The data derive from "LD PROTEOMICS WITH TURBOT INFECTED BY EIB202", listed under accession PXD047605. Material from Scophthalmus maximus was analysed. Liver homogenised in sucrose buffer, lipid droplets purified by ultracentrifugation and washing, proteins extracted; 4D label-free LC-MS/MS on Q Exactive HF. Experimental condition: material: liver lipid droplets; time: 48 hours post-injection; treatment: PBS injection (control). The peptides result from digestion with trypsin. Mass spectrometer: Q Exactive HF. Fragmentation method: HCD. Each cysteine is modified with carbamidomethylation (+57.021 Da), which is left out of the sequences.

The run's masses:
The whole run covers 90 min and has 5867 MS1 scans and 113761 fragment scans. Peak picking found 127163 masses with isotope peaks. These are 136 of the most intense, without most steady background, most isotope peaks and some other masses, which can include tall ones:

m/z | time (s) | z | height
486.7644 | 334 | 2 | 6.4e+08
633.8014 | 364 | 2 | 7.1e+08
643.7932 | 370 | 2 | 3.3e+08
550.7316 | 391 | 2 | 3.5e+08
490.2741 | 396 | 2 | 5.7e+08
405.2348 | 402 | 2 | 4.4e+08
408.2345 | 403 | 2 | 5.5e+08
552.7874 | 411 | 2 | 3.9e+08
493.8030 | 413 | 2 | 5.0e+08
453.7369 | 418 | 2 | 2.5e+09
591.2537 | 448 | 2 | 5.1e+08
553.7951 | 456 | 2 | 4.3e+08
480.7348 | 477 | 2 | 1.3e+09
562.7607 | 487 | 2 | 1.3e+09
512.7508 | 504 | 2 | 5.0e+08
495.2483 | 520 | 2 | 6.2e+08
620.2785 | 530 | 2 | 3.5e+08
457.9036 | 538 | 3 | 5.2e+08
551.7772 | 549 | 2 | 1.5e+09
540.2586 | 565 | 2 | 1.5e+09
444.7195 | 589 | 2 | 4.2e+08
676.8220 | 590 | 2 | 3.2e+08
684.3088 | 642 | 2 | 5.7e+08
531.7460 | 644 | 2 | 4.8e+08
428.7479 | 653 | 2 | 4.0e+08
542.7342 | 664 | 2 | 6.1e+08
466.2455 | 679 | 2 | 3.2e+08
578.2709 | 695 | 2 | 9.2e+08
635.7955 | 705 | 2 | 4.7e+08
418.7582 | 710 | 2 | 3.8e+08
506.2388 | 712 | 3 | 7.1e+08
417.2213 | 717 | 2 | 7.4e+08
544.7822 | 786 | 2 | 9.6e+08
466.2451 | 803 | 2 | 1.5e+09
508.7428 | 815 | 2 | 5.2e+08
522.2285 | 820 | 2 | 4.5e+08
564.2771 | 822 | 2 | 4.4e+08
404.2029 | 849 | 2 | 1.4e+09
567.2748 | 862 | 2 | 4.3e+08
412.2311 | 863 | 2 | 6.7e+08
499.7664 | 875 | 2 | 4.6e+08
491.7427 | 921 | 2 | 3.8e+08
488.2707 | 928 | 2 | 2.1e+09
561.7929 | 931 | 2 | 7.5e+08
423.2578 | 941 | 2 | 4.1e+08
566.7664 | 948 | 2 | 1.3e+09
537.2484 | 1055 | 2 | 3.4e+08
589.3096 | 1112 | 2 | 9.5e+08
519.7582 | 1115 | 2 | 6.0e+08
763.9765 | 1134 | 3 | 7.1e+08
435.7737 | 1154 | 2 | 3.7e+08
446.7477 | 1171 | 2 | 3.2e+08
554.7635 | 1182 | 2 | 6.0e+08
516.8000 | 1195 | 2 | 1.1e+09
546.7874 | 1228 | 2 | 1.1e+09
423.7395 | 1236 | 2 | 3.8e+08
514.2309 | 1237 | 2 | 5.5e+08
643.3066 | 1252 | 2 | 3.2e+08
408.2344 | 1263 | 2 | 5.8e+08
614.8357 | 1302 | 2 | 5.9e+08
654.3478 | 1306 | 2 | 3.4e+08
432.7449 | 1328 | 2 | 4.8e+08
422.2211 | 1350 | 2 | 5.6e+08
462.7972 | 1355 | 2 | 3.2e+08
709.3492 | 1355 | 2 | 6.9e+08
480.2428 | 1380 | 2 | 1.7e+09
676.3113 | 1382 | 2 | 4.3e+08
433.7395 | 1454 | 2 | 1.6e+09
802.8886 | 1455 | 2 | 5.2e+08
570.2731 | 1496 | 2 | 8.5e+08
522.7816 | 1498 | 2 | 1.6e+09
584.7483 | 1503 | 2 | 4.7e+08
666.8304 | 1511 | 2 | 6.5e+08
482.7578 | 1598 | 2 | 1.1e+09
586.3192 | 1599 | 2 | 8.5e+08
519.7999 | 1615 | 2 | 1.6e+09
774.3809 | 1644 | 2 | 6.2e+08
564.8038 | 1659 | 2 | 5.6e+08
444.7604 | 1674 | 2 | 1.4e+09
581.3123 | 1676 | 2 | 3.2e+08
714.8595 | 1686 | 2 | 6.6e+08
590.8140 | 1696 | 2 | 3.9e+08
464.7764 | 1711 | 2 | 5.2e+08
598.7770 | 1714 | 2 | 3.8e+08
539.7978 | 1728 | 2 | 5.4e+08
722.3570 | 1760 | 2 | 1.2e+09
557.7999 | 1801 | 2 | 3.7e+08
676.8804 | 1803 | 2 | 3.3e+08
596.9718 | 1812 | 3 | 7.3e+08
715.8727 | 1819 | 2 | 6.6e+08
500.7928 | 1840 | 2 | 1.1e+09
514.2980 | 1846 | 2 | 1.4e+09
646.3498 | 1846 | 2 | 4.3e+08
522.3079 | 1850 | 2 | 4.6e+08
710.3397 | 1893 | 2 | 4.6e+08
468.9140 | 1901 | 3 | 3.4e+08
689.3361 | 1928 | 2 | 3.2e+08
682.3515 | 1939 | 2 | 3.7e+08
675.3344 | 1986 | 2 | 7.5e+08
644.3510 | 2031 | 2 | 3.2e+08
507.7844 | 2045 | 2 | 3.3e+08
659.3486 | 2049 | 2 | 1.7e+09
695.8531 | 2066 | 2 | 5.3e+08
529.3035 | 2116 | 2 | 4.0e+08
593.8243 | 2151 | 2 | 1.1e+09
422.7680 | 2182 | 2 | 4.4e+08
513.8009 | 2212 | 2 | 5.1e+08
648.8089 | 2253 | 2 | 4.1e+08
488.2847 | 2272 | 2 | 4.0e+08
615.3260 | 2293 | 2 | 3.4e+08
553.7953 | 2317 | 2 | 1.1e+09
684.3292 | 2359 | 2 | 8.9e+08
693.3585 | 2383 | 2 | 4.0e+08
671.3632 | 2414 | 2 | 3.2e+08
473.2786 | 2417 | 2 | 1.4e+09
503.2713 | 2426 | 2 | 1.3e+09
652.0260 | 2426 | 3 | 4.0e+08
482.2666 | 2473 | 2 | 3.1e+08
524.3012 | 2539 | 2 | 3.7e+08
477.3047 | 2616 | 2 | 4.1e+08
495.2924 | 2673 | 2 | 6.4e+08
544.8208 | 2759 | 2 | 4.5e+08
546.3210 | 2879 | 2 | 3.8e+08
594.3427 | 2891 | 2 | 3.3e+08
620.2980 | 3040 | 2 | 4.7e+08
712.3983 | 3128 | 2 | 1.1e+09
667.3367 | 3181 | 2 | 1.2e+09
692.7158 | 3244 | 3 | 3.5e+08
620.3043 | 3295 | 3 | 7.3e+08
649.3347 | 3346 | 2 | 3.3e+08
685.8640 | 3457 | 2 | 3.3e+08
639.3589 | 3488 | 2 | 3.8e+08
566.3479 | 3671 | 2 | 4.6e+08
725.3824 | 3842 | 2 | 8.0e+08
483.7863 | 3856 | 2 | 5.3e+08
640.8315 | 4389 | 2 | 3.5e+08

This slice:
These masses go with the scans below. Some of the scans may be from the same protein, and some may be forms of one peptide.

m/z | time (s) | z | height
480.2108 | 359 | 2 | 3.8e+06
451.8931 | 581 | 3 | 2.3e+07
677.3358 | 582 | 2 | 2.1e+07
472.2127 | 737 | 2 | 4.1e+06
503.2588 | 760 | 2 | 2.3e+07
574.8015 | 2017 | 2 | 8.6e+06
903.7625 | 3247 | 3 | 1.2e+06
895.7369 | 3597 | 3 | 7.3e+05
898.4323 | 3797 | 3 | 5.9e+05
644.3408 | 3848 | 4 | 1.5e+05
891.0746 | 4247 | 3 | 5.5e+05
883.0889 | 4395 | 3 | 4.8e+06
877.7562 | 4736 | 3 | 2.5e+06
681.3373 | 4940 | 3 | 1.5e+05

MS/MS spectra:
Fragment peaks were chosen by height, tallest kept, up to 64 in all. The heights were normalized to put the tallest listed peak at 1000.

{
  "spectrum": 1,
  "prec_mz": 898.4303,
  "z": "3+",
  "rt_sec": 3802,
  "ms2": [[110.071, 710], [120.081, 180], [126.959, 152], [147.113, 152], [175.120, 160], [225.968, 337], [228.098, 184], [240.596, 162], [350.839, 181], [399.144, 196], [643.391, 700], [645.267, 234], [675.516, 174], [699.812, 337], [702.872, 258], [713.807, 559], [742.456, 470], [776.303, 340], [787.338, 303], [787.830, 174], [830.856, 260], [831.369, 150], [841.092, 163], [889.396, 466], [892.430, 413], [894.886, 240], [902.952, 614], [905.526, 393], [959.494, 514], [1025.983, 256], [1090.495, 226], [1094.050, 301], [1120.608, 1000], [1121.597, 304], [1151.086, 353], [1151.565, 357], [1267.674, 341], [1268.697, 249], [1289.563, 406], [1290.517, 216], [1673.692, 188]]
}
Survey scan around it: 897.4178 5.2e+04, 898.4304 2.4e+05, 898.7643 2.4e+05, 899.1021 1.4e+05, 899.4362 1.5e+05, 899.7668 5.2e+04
Peptide matches:
* SSAFDHMLPTSDHFSQYVGALGIGR [90%]
Peak assignments:
m/z 110.071: imm H
m/z 120.081: imm F
m/z 175.120: y1+
m/z 228.098: b3-H2O+
m/z 643.391: y7+
m/z 645.267: b6+
m/z 702.872: y13++
m/z 713.807: b13++
m/z 742.456: y8+
m/z 776.303: b7+
m/z 787.338: b14++
m/z 830.856: b15++
m/z 889.396: b8+
m/z 892.430: prec-H2O+++
m/z 894.886: b16++
m/z 902.952: y17++
m/z 905.526: y9+
m/z 959.494: y18++
m/z 1120.608: y11+
m/z 1267.674: y12+
m/z 1289.563: b12+

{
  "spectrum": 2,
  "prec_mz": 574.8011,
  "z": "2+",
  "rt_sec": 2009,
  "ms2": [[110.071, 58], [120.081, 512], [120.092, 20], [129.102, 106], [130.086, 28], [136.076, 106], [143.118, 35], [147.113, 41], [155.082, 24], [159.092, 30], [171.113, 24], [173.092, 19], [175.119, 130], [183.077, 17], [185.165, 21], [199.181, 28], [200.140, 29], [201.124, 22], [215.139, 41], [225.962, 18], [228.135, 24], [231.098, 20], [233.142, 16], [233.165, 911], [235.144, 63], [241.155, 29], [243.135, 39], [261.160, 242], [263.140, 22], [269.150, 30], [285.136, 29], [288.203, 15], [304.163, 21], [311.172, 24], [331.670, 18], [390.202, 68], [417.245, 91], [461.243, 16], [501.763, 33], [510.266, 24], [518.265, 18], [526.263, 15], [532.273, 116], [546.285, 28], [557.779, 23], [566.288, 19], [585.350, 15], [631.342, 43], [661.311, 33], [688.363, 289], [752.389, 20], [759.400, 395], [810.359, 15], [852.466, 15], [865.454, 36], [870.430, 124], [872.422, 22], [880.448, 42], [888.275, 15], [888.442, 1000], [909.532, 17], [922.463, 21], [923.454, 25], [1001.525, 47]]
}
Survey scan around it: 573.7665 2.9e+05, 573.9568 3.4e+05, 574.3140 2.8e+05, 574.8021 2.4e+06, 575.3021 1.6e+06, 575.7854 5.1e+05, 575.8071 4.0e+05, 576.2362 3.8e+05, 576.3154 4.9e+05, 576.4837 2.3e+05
Peptide matches:
* FIEAGVDLER [99%]
Peak assignments:
m/z 120.081: imm F
m/z 175.119: y1+
m/z 215.139: internal-IE-CO
m/z 228.135: internal-AGV
m/z 233.165: a2+
m/z 243.135: internal-IE
m/z 261.160: b2+
m/z 304.163: y2+
m/z 390.202: b3+
m/z 417.245: y3+
m/z 461.243: b4+
m/z 518.265: b5+
m/z 532.273: y4+
m/z 566.288: prec-NH3++
m/z 631.342: y5+
m/z 688.363: y6+
m/z 759.400: y7+
m/z 870.430: y8-H2O+
m/z 888.442: y8+
m/z 1001.525: y9+

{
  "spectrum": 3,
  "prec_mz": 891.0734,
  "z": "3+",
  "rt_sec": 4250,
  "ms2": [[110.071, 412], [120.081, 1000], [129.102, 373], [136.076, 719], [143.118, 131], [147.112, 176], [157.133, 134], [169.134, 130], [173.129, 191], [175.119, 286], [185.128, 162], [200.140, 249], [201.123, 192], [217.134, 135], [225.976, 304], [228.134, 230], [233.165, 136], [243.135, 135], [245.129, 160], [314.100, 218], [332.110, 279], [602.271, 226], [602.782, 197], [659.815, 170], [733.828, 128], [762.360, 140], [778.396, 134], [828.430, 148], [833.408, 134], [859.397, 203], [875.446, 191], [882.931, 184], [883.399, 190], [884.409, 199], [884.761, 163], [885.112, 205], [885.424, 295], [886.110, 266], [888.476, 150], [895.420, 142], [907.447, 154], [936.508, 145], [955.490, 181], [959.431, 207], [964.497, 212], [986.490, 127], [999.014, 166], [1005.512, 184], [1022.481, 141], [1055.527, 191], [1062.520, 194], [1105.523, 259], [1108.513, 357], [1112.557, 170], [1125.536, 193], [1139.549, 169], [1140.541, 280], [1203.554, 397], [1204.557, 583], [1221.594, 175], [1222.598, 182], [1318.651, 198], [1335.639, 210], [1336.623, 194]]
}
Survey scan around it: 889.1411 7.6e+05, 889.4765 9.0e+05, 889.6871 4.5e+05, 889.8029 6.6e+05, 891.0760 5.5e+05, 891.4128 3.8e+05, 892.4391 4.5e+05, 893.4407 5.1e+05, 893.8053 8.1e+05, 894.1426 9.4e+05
Peptide matches:
* DDTLPGHFPGAINMPFTSFM[Oxidation]DASGK as its M+2 isotope [85%]
Peak assignments:
m/z 110.071: imm H
m/z 120.081: imm F
m/z 129.102: y1-H2O+
m/z 147.112: y1+
m/z 314.100: b3-H2O+
m/z 332.110: b3+
m/z 602.271: y11++
m/z 659.815: b13-NH3++
m/z 733.828: b14++
m/z 883.399: b8+
m/z 884.409: prec-H2O+++
m/z 895.420: y9-CH4SO+
m/z 959.431: y9+
m/z 1108.513: b11+
m/z 1139.549: y11-CH4SO+
m/z 1203.554: y11+
m/z 1204.557: y11+ isotope
m/z 1221.594: b12+
m/z 1222.598: b12+ isotope
m/z 1335.639: b13+

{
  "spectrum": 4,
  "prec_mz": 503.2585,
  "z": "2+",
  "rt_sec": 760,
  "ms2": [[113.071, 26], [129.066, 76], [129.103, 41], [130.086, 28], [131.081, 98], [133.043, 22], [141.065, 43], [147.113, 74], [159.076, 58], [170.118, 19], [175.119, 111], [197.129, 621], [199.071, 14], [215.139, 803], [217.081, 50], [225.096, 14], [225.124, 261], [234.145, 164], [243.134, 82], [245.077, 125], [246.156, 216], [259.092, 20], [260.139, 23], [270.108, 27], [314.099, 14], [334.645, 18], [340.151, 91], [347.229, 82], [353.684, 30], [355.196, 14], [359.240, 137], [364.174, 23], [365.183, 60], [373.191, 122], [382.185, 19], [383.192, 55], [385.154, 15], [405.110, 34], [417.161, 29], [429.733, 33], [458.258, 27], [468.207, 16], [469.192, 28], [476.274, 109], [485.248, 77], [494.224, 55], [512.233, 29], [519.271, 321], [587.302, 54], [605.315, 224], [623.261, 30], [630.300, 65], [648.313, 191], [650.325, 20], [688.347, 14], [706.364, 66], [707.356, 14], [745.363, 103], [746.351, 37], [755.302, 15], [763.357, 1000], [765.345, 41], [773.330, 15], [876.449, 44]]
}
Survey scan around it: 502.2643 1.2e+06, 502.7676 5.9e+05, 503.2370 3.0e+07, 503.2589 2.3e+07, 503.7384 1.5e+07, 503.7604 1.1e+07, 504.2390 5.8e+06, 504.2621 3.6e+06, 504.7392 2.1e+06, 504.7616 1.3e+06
Peptide matches:
* ELGTEELSK [99%]
Peak assignments:
m/z 129.103: y1-H2O+
m/z 130.086: y1-NH3+
m/z 147.113: y1+
m/z 215.139: a2+
m/z 225.124: b2-H2O+
m/z 234.145: y2+
m/z 243.134: b2+
m/z 347.229: y3+
m/z 353.684: y6++
m/z 373.191: y7-H2O++
m/z 383.192: b4-H2O+
m/z 417.161: internal-GTEE
m/z 429.733: y8-H2O++
m/z 458.258: y4-H2O+
m/z 476.274: y4+
m/z 512.233: b5-H2O+
m/z 587.302: y5-H2O+
m/z 605.315: y5+
m/z 688.347: y6-H2O+
m/z 706.364: y6+
m/z 746.351: y7-NH3+

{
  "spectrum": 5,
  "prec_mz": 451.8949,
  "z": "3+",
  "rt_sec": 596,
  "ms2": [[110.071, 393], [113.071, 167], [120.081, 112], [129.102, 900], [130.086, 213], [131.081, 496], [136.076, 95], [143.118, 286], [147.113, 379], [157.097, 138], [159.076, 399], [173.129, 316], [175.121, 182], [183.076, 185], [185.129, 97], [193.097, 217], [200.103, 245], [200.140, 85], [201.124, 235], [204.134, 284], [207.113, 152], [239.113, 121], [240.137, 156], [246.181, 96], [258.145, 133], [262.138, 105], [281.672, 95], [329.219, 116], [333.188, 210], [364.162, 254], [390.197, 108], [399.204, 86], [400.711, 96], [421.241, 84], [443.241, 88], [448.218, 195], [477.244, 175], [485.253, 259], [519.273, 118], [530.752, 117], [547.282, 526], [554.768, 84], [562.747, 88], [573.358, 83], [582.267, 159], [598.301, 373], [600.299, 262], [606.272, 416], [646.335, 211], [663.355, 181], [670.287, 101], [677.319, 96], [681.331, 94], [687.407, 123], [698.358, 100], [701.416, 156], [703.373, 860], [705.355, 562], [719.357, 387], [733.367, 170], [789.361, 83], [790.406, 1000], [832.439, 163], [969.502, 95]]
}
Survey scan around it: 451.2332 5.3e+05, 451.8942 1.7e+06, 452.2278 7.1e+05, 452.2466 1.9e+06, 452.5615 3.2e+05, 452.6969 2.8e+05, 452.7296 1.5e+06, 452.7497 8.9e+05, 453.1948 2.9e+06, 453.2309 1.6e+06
Peptide matches:
* ASPEHIISEGEGK [99%]
Peak assignments:
m/z 110.071: imm H
m/z 129.102: y1-H2O+
m/z 130.086: y1-NH3+
m/z 131.081: a2+
m/z 147.113: y1+
m/z 159.076: b2+
m/z 204.134: y2+
m/z 364.162: internal-PEH
m/z 390.197: y4+
m/z 399.204: y11+++
m/z 477.244: internal-PEHI
m/z 485.253: y9++
m/z 598.301: y11++
m/z 606.272: y6+
m/z 719.357: y7+
m/z 832.439: y8+
m/z 969.502: y9+
Probable second peptide in the scan: ISGVVDTGR (2+), giving b2+ 201.124, b3+ 258.145, y3+ 333.188, y4+ 448.218, y5+ 547.282, y7+ 703.373, y8+ 790.406

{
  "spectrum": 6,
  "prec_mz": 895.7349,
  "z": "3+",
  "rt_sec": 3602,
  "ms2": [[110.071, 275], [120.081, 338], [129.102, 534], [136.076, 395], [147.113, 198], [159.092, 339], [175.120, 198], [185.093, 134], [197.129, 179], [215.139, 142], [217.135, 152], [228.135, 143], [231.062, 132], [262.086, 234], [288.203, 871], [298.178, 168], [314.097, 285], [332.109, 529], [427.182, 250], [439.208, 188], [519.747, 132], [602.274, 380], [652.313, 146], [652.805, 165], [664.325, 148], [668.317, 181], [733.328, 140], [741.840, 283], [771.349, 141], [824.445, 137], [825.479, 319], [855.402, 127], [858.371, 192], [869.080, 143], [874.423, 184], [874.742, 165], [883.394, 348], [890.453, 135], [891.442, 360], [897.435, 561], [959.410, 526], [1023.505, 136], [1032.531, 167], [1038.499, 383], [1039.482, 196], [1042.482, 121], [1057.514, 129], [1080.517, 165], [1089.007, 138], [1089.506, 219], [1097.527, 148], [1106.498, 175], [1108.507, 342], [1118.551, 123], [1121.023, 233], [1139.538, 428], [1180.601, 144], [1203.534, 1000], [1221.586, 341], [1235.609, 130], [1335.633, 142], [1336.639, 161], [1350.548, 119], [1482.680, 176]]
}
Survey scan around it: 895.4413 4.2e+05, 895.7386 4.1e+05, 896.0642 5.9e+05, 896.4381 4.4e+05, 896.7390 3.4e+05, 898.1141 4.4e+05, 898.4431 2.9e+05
Peptide matches:
* DDTLPGHFPGAINM[Oxidation]PFTSFM[Oxidation]DASGK [99%]
Peak assignments:
m/z 110.071: imm H
m/z 120.081: imm F
m/z 129.102: y1-H2O+
m/z 147.113: y1+
m/z 197.129: internal-TL-H2O
m/z 215.139: internal-TL
m/z 228.135: internal-IN
m/z 231.062: b2+
m/z 262.086: internal-NM[Oxidation]
m/z 314.097: b3-H2O+
m/z 332.109: b3+
m/z 427.182: b4-H2O+
m/z 439.208: internal-PGHF
m/z 602.274: y11++
m/z 668.317: b13++
m/z 733.328: b14-NH3++
m/z 741.840: b14++
m/z 771.349: y7+
m/z 855.402: b16-NH3++
m/z 858.371: y8+
m/z 883.394: b8+
m/z 959.410: y9+
m/z 1042.482: y10-CH4SO+
m/z 1080.517: a11+
m/z 1089.007: y21-CH4SO++
m/z 1089.506: y21-CH4SO++ isotope
m/z 1106.498: y10+
m/z 1108.507: b11+
m/z 1121.023: y21++
m/z 1139.538: y11-CH4SO+
m/z 1203.534: y11+
m/z 1221.586: b12+
m/z 1335.633: b13+
m/z 1336.639: b13+ isotope
m/z 1350.548: y12+
m/z 1482.680: b14+

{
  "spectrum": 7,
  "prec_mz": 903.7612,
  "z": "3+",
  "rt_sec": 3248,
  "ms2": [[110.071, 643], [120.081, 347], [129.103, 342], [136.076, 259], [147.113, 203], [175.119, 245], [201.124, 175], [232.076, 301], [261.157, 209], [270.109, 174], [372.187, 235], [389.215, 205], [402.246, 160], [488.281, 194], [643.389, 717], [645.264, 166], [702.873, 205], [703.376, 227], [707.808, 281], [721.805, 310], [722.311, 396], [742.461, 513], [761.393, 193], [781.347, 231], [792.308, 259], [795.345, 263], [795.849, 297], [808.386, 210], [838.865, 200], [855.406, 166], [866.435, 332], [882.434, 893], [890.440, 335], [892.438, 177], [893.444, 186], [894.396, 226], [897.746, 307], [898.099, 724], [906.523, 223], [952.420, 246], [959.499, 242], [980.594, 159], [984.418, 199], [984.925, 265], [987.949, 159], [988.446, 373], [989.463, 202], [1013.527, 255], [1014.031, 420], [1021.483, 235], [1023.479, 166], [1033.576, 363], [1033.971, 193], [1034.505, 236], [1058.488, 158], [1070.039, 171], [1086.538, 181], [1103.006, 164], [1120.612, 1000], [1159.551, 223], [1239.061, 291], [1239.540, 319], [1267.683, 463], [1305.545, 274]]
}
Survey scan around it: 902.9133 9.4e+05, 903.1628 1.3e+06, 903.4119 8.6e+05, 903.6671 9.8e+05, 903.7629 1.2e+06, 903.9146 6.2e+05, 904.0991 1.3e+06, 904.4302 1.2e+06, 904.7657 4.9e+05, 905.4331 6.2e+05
Compared with scan 1, this peptide measures about 15.99 Da heavier. The peaks in common include that scan's b6+, y1+, y7+, y8+, y11+, y12+, y13++ and y18++. Shifted by that mass, divided by the ion's charge: scan 1's b7+ to 792.308, b12+ to 1305.545, b13++ to 721.805, b14++ to 795.345, b15++ to 838.865.
Peptide matches:
* SSAFDHM[Oxidation]LPTSDHFSQYVGALGIGR [90%]
Peak assignments:
m/z 110.071: imm H
m/z 120.081: imm F
m/z 136.076: imm Y
m/z 175.119: y1+
m/z 402.246: y4+
m/z 643.389: y7+
m/z 645.264: b6+
m/z 702.873: y13++
m/z 703.376: y13++ isotope
m/z 721.805: b13++
m/z 722.311: b13++ isotope
m/z 742.461: y8+
m/z 792.308: b7+
m/z 795.345: b14++
m/z 795.849: b14++ isotope
m/z 838.865: b15++
m/z 882.434: prec-CH4SO+++
m/z 959.499: y18++
m/z 984.418: b17++
m/z 984.925: b17++ isotope
m/z 1033.576: y10+
m/z 1120.612: y11+
m/z 1267.683: y12+
m/z 1305.545: b12+
Probable second peptide in the scan: ACEPVIQVHCHDVADNQIDTGDLMECLVQNK (4+), giving y1+ 147.113, b2+ 232.076, y2+ 261.157, y3+ 389.215, y4+ 488.281, y7+ 890.440, y8+ 1021.483, b9+ 1034.505

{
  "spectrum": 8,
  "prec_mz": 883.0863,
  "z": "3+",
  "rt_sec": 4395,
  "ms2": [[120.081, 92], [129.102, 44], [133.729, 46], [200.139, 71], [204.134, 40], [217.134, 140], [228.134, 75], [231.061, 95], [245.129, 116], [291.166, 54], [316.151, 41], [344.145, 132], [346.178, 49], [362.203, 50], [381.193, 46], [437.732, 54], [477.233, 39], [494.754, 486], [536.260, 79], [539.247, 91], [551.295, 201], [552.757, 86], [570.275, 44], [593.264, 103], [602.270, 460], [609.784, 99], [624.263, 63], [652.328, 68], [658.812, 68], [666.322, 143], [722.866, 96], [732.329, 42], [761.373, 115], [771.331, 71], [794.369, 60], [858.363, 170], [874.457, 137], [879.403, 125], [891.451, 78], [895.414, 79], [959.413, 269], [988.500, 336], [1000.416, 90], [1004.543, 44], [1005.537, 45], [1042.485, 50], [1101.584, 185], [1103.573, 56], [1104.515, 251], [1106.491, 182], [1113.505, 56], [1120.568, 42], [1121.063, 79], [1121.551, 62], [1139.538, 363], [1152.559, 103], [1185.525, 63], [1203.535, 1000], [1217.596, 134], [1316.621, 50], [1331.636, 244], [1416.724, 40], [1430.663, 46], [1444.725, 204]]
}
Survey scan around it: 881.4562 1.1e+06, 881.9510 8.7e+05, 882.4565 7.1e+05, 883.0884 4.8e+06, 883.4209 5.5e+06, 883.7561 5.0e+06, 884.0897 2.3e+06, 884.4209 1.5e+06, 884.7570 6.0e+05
Peptide matches:
* DDIPPGHFPGAINLPFTSFM[Oxidation]DASGK [99%]
Peak assignments:
m/z 120.081: imm F
m/z 129.102: y1-H2O+
m/z 200.139: internal-IN-CO
m/z 204.134: y2+
m/z 217.134: internal-FP-CO
m/z 228.134: internal-IN
m/z 231.061: b2+
m/z 245.129: internal-FP
m/z 291.166: y3+
m/z 316.151: a3+
m/z 344.145: b3+
m/z 346.178: internal-PFT
m/z 362.203: y4+
m/z 477.233: y5+
m/z 536.260: internal-PPGHF
m/z 552.757: b11++
m/z 570.275: y11-CH4SO++
m/z 593.264: y11-H2O++
m/z 602.270: y11++
m/z 624.263: y6+
m/z 658.812: y12++
m/z 666.322: b13++
m/z 722.866: b14++
m/z 732.329: b7+
m/z 771.331: y7+
m/z 794.369: y8-CH4SO+
m/z 858.363: y8+
m/z 879.403: b8+
m/z 895.414: y9-CH4SO+
m/z 959.413: y9+
m/z 1042.485: y10-CH4SO+
m/z 1104.515: b11+
m/z 1106.491: y10+
m/z 1139.538: y11-CH4SO+
m/z 1152.559: y22++
m/z 1185.525: y11-H2O+
m/z 1203.535: y11+
m/z 1217.596: b12+
m/z 1316.621: y12+
m/z 1331.636: b13+
m/z 1416.724: a14+
m/z 1430.663: y13+
m/z 1444.725: b14+

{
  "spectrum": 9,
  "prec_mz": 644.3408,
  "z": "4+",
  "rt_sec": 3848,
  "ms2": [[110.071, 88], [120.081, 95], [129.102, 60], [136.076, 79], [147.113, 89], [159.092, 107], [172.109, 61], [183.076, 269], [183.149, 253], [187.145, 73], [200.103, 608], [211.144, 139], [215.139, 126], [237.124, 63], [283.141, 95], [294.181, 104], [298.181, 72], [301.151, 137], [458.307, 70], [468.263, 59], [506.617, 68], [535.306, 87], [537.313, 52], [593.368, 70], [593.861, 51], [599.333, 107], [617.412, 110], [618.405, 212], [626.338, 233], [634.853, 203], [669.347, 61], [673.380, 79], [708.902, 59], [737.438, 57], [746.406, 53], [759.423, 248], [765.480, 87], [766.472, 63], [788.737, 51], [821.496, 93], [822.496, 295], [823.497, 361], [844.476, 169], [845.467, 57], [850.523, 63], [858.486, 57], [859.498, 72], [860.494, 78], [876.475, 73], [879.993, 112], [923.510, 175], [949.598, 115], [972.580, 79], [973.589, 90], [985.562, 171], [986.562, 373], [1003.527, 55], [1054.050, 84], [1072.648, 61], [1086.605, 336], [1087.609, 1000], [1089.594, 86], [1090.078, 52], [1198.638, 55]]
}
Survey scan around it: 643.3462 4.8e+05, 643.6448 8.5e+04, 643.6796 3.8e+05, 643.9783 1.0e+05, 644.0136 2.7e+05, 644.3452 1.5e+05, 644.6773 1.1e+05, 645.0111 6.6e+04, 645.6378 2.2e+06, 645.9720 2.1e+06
Peptide matches:
* PLWATCSAGITACHVVLAAHLLGR [99%]
Peak assignments:
m/z 110.071: imm H
m/z 159.092: imm W
m/z 183.149: a2+
m/z 211.144: b2+
m/z 458.307: y4+
m/z 468.263: b4+
m/z 506.617: y14+++
m/z 593.368: y11++
m/z 669.347: y19+++
m/z 673.380: y12++
m/z 708.902: y13++
m/z 737.438: y7+
m/z 759.423: y14++
m/z 788.737: y22+++
m/z 844.476: y16++
m/z 850.523: y8+
m/z 879.993: y17++
m/z 923.510: y18++
m/z 949.598: y9+
m/z 1003.527: y19++
m/z 1054.050: y20++

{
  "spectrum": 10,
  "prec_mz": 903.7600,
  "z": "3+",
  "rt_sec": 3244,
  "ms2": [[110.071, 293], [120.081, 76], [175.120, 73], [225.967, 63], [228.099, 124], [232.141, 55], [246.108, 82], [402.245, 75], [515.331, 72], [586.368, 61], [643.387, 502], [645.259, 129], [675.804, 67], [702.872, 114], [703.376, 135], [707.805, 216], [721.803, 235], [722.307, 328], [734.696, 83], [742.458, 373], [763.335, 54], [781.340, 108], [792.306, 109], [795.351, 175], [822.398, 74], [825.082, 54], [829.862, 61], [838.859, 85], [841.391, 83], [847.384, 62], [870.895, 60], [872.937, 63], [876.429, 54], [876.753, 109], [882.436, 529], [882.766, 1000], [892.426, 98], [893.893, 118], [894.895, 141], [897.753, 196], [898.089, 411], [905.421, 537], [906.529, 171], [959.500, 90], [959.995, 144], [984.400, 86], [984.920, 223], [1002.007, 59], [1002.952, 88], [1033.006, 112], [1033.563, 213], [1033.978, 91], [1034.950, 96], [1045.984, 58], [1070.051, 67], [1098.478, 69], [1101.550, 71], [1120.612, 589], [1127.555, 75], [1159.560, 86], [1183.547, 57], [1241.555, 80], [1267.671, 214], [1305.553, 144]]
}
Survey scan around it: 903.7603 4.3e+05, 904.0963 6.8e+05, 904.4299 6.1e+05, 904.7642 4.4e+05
Same precursor as scan 7 and at about the same time. Recurring here: that scan's y4+, y7+, y8+, y10+, y11+, y12+, y13++ and y18++.
Peptide matches:
* SSAFDHM[Oxidation]LPTSDHFSQYVGALGIGR [99%]
Peak assignments:
m/z 110.071: imm H
m/z 120.081: imm F
m/z 175.120: y1+
m/z 228.099: b3-H2O+
m/z 232.141: y2+
m/z 246.108: b3+
m/z 402.245: y4+
m/z 515.331: y5+
m/z 586.368: y6+
m/z 643.387: y7+
m/z 645.259: b6+
m/z 702.872: y13++
m/z 703.376: y13++ isotope
m/z 721.803: b13++
m/z 722.307: b13++ isotope
m/z 742.458: y8+
m/z 792.306: b7+
m/z 795.351: b14++
m/z 829.862: b15-H2O++
m/z 838.859: b15++
m/z 841.391: b8-CH4SO+
m/z 882.436: prec-CH4SO+++
m/z 882.766: prec-CH4SO+++ isotope
m/z 893.893: b16-H2O++
m/z 897.753: prec-H2O+++
m/z 898.089: prec-NH3+++
m/z 959.500: y18++
m/z 959.995: y18++ isotope
m/z 984.400: b17++
m/z 1033.006: y19++
m/z 1033.563: y10+
m/z 1101.550: y20++
m/z 1120.612: y11+
m/z 1267.671: y12+
m/z 1305.553: b12+

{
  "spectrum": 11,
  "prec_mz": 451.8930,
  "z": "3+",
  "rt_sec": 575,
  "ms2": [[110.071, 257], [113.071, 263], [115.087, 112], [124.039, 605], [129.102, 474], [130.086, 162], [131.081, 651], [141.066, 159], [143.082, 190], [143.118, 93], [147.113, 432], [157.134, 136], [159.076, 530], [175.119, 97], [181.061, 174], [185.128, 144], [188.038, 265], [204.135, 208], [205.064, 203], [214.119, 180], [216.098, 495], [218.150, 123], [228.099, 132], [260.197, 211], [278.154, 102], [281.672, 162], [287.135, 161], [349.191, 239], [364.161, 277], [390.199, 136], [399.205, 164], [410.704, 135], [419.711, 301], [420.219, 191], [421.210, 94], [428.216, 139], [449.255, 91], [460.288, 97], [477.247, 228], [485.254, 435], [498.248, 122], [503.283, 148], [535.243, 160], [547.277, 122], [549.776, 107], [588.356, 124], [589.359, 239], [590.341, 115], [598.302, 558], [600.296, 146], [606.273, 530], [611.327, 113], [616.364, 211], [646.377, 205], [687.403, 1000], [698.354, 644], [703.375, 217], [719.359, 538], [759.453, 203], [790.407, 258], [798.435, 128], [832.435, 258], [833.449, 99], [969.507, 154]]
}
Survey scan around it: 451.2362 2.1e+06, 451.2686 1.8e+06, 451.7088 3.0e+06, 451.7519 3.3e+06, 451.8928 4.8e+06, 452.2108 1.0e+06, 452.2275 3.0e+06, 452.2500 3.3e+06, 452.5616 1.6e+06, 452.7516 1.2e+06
Same precursor as scan 5 and at about the same time. Recurring here: that scan's y4+, y6+, y7+, y8+, y9+, y9++, y11++ and y11+++.
Peptide matches:
* ASPEHIISEGEGK [99%]
Peak assignments:
m/z 110.071: imm H
m/z 129.102: y1-H2O+
m/z 130.086: y1-NH3+
m/z 131.081: a2+
m/z 141.066: b2-H2O+
m/z 147.113: y1+
m/z 159.076: b2+
m/z 204.135: y2+
m/z 364.161: internal-PEH
m/z 390.199: y4+
m/z 399.205: y11+++
m/z 428.216: y12+++
m/z 477.247: internal-PEHI
m/z 485.254: y9++
m/z 549.776: y10++
m/z 598.302: y11++
m/z 606.273: y6+
m/z 719.359: y7+
m/z 832.435: y8+
m/z 969.507: y9+
Probable second peptide in the scan: SQAIQDLK (2+), giving b2+ 216.098, y2+ 260.197, b3+ 287.135, y4+ 503.283, y5+ 616.364, y6+ 687.403

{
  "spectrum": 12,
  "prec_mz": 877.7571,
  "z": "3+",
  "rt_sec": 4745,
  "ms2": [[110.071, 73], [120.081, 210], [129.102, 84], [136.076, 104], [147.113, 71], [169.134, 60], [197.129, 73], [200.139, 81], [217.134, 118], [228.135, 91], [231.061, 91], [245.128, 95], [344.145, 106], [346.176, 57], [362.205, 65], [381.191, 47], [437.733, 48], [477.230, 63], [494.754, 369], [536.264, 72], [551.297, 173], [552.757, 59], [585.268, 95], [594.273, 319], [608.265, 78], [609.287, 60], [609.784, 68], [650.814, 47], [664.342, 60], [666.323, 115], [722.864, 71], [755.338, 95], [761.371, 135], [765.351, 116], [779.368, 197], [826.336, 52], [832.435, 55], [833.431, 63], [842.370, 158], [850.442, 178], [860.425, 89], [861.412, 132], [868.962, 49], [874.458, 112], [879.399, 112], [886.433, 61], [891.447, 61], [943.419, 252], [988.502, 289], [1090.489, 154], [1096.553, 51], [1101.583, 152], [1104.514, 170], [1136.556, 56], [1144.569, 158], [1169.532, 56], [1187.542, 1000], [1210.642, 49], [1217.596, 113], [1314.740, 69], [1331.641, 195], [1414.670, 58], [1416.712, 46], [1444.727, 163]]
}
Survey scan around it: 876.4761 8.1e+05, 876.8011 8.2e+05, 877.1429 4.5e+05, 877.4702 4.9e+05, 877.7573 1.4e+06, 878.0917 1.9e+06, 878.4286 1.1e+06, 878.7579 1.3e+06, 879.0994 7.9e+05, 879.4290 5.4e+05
Relative to scan 8, the neutral mass is about 15.99 Da lighter. The peaks in common include scan 8's b11++, b12+, b13+, b13++, b14+, b14++, y4+ and y5+. Moved by the same mass: that scan's y6+ to 608.265, y7+ to 755.338, y8+ to 842.370, y9+ to 943.419, y10+ to 1090.489.
Peptide matches:
* DDIPPGHFPGAINLPFTSFMDASGK [99%]
Peak assignments:
m/z 110.071: imm H
m/z 120.081: imm F
m/z 129.102: y1-H2O+
m/z 147.113: y1+
m/z 200.139: internal-IN-CO
m/z 217.134: internal-FP-CO
m/z 228.135: internal-IN
m/z 231.061: b2+
m/z 245.128: internal-FP
m/z 344.145: b3+
m/z 346.176: internal-PFT
m/z 362.205: y4+
m/z 477.230: y5+
m/z 536.264: internal-PPGHF
m/z 552.757: b11++
m/z 585.268: y11-H2O++
m/z 594.273: y11++
m/z 608.265: y6+
m/z 650.814: y12++
m/z 666.323: b13++
m/z 722.864: b14++
m/z 755.338: y7+
m/z 842.370: y8+
m/z 879.399: b8+
m/z 943.419: y9+
m/z 1090.489: y10+
m/z 1104.514: b11+
m/z 1144.569: y22++
m/z 1169.532: y11-H2O+
m/z 1187.542: y11+
m/z 1217.596: b12+
m/z 1331.641: b13+
m/z 1414.670: y13+
m/z 1444.727: b14+

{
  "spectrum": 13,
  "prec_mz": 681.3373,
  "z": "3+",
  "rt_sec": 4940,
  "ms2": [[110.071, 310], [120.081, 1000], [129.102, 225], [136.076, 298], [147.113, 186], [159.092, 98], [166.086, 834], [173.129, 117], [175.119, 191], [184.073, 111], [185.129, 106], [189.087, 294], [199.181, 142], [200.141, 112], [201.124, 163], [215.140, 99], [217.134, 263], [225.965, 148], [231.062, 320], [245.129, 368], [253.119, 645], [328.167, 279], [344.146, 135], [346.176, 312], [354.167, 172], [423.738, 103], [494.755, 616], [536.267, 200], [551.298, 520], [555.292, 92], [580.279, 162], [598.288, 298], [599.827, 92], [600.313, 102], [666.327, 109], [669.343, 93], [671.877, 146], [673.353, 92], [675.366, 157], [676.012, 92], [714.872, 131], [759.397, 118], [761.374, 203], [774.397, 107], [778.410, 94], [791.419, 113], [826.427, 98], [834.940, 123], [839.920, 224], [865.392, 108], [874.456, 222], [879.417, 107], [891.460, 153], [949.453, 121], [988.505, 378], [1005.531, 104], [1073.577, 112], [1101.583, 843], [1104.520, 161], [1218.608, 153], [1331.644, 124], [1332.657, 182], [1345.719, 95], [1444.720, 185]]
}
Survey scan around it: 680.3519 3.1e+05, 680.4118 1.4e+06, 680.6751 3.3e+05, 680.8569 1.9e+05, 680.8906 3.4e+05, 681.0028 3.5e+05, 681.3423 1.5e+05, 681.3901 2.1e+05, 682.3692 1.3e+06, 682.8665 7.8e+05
Relative to scan 12, this peptide measures about 589.26 Da lighter. The peaks in common include that scan's b2+, b3+, b11+, b13+, b13++ and b14+. Moved by the same mass: scan 12's y9+ to 354.167 (y3+ here), y11+ to 598.288 (y5+ here).
Peptide matches:
* DDIPPGHFPGAINLPFTSF [99%]
Peak assignments:
m/z 110.071: imm H
m/z 120.081: imm F
m/z 166.086: y1+
m/z 231.062: b2+
m/z 253.119: y2+
m/z 328.167: internal-PFT-H2O
m/z 344.146: b3+
m/z 346.176: internal-PFT
m/z 354.167: y3+
m/z 536.267: internal-PPGHF
m/z 580.279: y5-H2O+
m/z 598.288: y5+
m/z 666.327: b13++
m/z 1104.520: b11+
m/z 1331.644: b13+
m/z 1332.657: b13+ isotope
m/z 1444.720: b14+

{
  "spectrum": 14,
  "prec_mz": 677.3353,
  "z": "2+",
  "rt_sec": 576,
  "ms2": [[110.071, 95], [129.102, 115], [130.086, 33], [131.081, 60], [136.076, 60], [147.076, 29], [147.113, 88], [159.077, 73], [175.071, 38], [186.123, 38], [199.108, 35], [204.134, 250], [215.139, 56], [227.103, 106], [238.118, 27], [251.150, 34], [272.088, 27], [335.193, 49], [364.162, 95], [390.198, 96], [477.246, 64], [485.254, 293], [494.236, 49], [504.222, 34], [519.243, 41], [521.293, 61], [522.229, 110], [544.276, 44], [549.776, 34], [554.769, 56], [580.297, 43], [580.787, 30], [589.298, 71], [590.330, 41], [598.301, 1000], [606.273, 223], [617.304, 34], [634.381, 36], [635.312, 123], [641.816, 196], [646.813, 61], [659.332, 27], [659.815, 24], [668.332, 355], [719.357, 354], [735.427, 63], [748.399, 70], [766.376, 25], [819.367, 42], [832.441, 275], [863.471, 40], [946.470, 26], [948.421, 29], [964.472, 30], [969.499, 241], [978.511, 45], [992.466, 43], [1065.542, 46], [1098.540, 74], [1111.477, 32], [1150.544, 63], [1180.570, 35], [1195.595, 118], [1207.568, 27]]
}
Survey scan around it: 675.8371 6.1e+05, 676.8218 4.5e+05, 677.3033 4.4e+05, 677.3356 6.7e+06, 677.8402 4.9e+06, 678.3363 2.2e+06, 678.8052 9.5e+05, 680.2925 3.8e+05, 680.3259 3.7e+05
The same neutral mass as scan 11, at another charge and at about the same time. The peaks in common include that scan's y4+, y6+, y7+, y8+, y9+, y9++, y10++ and y11++.
Peptide matches:
* ASPEHIISEGEGK [99%]
Peak assignments:
m/z 110.071: imm H
m/z 129.102: y1-H2O+
m/z 130.086: y1-NH3+
m/z 131.081: a2+
m/z 147.113: y1+
m/z 159.077: b2+
m/z 186.123: y2-H2O+
m/z 199.108: internal-PE-CO
m/z 204.134: y2+
m/z 227.103: internal-PE
m/z 238.118: b3-H2O+
m/z 251.150: internal-HI
m/z 364.162: internal-PEH
m/z 390.198: y4+
m/z 477.246: internal-PEHI
m/z 485.254: y9++
m/z 494.236: a5+
m/z 504.222: b5-H2O+
m/z 519.243: y5+
m/z 522.229: b5+
m/z 549.776: y10++
m/z 589.298: y11-H2O++
m/z 590.330: internal-PEHII
m/z 598.301: y11++
m/z 606.273: y6+
m/z 617.304: b6-H2O+
m/z 635.312: b6+
m/z 641.816: y12++
m/z 668.332: prec-H2O++
m/z 719.357: y7+
m/z 748.399: b7+
m/z 832.441: y8+
m/z 946.470: b9-H2O+
m/z 964.472: b9+
m/z 969.499: y9+
m/z 1098.540: y10+
m/z 1150.544: b11+
m/z 1195.595: y11+
m/z 1207.568: b12+
Probable second peptide in the scan: SSDSDQTLSVSTK (2+), giving b2+ 175.071, y3+ 335.193, y5+ 521.293, y6+ 634.381, y7+ 735.427, y9+ 978.511, y10+ 1065.542, y11+ 1180.570

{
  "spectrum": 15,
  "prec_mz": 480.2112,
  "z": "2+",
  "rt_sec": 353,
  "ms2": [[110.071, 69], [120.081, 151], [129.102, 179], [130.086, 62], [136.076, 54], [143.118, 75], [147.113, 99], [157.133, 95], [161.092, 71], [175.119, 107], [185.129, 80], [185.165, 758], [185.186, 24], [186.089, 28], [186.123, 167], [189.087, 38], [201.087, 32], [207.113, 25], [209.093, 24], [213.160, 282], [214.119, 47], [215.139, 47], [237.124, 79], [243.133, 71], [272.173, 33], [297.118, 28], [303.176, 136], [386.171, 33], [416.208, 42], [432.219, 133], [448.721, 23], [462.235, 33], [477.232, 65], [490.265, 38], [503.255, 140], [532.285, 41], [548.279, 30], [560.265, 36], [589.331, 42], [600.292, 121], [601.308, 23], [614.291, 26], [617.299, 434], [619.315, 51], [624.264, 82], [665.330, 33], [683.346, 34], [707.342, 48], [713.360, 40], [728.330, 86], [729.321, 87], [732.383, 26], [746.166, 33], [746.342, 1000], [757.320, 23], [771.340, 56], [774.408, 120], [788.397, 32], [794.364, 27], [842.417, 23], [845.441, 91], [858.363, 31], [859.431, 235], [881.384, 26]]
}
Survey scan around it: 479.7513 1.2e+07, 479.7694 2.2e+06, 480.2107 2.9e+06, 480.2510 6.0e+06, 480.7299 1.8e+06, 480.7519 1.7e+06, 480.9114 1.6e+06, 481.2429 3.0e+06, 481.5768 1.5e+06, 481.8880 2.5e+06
Relative to scan 8, the neutral mass is about 1687.83 Da lighter. The peaks in common include scan 8's y5+, y6+, y7+ and y8+.
Peptide matches:
* TSFM[Oxidation]DASGK [85%]
Peak assignments:
m/z 120.081: imm F
m/z 129.102: y1-H2O+
m/z 130.086: y1-NH3+
m/z 147.113: y1+
m/z 161.092: a2+
m/z 186.123: y2-H2O+
m/z 189.087: b2+
m/z 386.171: y7++
m/z 477.232: y5+
m/z 560.265: y6-CH4SO+
m/z 624.264: y6+
m/z 707.342: y7-CH4SO+
m/z 771.340: y7+
m/z 794.364: y8-CH4SO+
m/z 858.363: y8+

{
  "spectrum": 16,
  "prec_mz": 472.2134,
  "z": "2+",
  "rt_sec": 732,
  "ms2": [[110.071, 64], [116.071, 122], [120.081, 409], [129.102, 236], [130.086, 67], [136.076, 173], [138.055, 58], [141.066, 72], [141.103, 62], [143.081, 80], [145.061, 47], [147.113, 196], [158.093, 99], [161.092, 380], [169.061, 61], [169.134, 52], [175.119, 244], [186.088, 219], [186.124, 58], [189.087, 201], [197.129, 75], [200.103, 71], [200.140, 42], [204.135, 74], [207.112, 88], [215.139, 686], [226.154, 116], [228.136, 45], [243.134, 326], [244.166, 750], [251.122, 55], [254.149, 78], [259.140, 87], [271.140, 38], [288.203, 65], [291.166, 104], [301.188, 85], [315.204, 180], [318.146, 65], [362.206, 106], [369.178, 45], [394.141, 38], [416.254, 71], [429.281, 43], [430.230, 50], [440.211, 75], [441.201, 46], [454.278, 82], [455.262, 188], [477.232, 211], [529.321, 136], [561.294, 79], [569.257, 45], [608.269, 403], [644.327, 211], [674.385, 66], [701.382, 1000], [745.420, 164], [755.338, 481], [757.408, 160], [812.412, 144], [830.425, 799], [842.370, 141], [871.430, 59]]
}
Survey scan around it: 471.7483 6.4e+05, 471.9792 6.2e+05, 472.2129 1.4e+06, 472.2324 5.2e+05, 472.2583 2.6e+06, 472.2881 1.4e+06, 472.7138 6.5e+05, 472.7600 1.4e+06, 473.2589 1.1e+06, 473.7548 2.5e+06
Against scan 15, this peptide measures about 16.00 Da lighter. The peaks in common include that scan's b2+, y1+ and y5+. Moved by the same mass: scan 15's y6+ to 608.269, y7+ to 755.338, y8+ to 842.370.
Peptide matches:
* TSFMDASGK [99%]
Peak assignments:
m/z 120.081: imm F
m/z 129.102: y1-H2O+
m/z 130.086: y1-NH3+
m/z 147.113: y1+
m/z 161.092: a2+
m/z 186.124: y2-H2O+
m/z 189.087: b2+
m/z 204.135: y2+
m/z 291.166: y3+
m/z 318.146: b3-H2O+
m/z 362.206: y4+
m/z 394.141: internal-FMD
m/z 477.232: y5+
m/z 608.269: y6+
m/z 755.338: y7+
m/z 842.370: y8+

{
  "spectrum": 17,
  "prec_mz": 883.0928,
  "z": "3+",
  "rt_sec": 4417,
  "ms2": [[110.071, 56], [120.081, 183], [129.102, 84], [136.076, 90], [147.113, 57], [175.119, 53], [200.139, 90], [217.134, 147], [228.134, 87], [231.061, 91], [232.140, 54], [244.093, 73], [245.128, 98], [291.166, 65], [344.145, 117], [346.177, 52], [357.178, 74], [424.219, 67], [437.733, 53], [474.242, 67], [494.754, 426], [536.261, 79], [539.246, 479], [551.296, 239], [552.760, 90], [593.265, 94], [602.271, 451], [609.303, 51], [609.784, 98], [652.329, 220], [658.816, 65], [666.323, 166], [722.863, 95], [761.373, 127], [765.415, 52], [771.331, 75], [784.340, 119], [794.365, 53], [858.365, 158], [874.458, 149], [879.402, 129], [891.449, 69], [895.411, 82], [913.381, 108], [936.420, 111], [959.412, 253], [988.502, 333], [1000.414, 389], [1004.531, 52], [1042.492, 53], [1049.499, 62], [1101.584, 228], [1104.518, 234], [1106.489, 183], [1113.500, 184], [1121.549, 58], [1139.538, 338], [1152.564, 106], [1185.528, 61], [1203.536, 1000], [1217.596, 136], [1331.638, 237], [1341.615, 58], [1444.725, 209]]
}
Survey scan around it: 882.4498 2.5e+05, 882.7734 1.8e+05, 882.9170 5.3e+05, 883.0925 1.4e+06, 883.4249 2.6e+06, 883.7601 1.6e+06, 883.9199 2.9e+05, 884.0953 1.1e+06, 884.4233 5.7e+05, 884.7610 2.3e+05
Same precursor as scan 8 and at about the same time. Shared peaks include that scan's y7+, y8+, y9+, y10+, y11+, y11++, y12++ and y22++.
Peptide matches:
* DDIPPGHFPGAINLPFTSFM[Oxidation]DASGK [99%]
Peak assignments:
m/z 110.071: imm H
m/z 120.081: imm F
m/z 129.102: y1-H2O+
m/z 147.113: y1+
m/z 200.139: internal-IN-CO
m/z 217.134: internal-FP-CO
m/z 228.134: internal-IN
m/z 231.061: b2+
m/z 245.128: internal-FP
m/z 291.166: y3+
m/z 344.145: b3+
m/z 346.177: internal-PFT
m/z 536.261: internal-PPGHF
m/z 552.760: b11++
m/z 593.265: y11-H2O++
m/z 602.271: y11++
m/z 609.303: b12++
m/z 658.816: y12++
m/z 666.323: b13++
m/z 722.863: b14++
m/z 771.331: y7+
m/z 794.365: y8-CH4SO+
m/z 858.365: y8+
m/z 879.402: b8+
m/z 895.411: y9-CH4SO+
m/z 959.412: y9+
m/z 1104.518: b11+
m/z 1106.489: y10+
m/z 1139.538: y11-CH4SO+
m/z 1152.564: y22++
m/z 1185.528: y11-H2O+
m/z 1203.536: y11+
m/z 1217.596: b12+
m/z 1331.638: b13+
m/z 1444.725: b14+

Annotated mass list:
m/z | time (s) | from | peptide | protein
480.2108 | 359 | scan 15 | TSFM[Oxidation]DASGK | Sulfurtransferase (A0A2U9CPT5)
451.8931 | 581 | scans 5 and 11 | ASPEHIISEGEGK | Sulfurtransferase (A0A2U9CPT5)
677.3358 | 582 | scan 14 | ASPEHIISEGEGK | Sulfurtransferase (A0A2U9CPT5)
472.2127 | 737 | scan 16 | TSFMDASGK | Sulfurtransferase (A0A2U9CPT5)
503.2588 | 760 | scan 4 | ELGTEELSK | Sulfurtransferase (A0A2U9CPT5)
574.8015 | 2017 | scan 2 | FIEAGVDLER | Sulfurtransferase (A0A2U9CPT5)
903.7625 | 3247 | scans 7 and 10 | SSAFDHM[Oxidation]LPTSDHFSQYVGALGIGR | Sulfurtransferase (A0A2U9CPT5)
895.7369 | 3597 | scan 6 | DDTLPGHFPGAINM[Oxidation]PFTSFM[Oxidation]DASGK | Sulfurtransferase (A0A2U9CPT5)
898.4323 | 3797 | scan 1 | SSAFDHMLPTSDHFSQYVGALGIGR | Sulfurtransferase (A0A2U9CPT5)
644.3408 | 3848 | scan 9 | PLWATCSAGITACHVVLAAHLLGR | Sulfurtransferase (A0A2U9CPT5)
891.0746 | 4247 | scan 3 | DDTLPGHFPGAINMPFTSFM[Oxidation]DASGK as its M+2 isotope | Sulfurtransferase (A0A2U9CPT5)
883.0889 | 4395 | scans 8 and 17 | DDIPPGHFPGAINLPFTSFM[Oxidation]DASGK | Sulfurtransferase (A0A2U9CPT5)
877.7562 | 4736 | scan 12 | DDIPPGHFPGAINLPFTSFMDASGK | Sulfurtransferase (A0A2U9CPT5)
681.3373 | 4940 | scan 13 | DDIPPGHFPGAINLPFTSF | Sulfurtransferase (A0A2U9CPT5)

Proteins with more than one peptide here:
- Scans 1, 2, 3, 4, 5, 6, 7, 8, 9, 10, 11, 12, 13, 14, 15, 16 and 17: 9 peptides of Sulfurtransferase (SMAX5B_006545, A0A2U9CPT5). These scans cover residues 196-229, 231-264, 281-293, 366-390 and 495-519 of its 594 residues.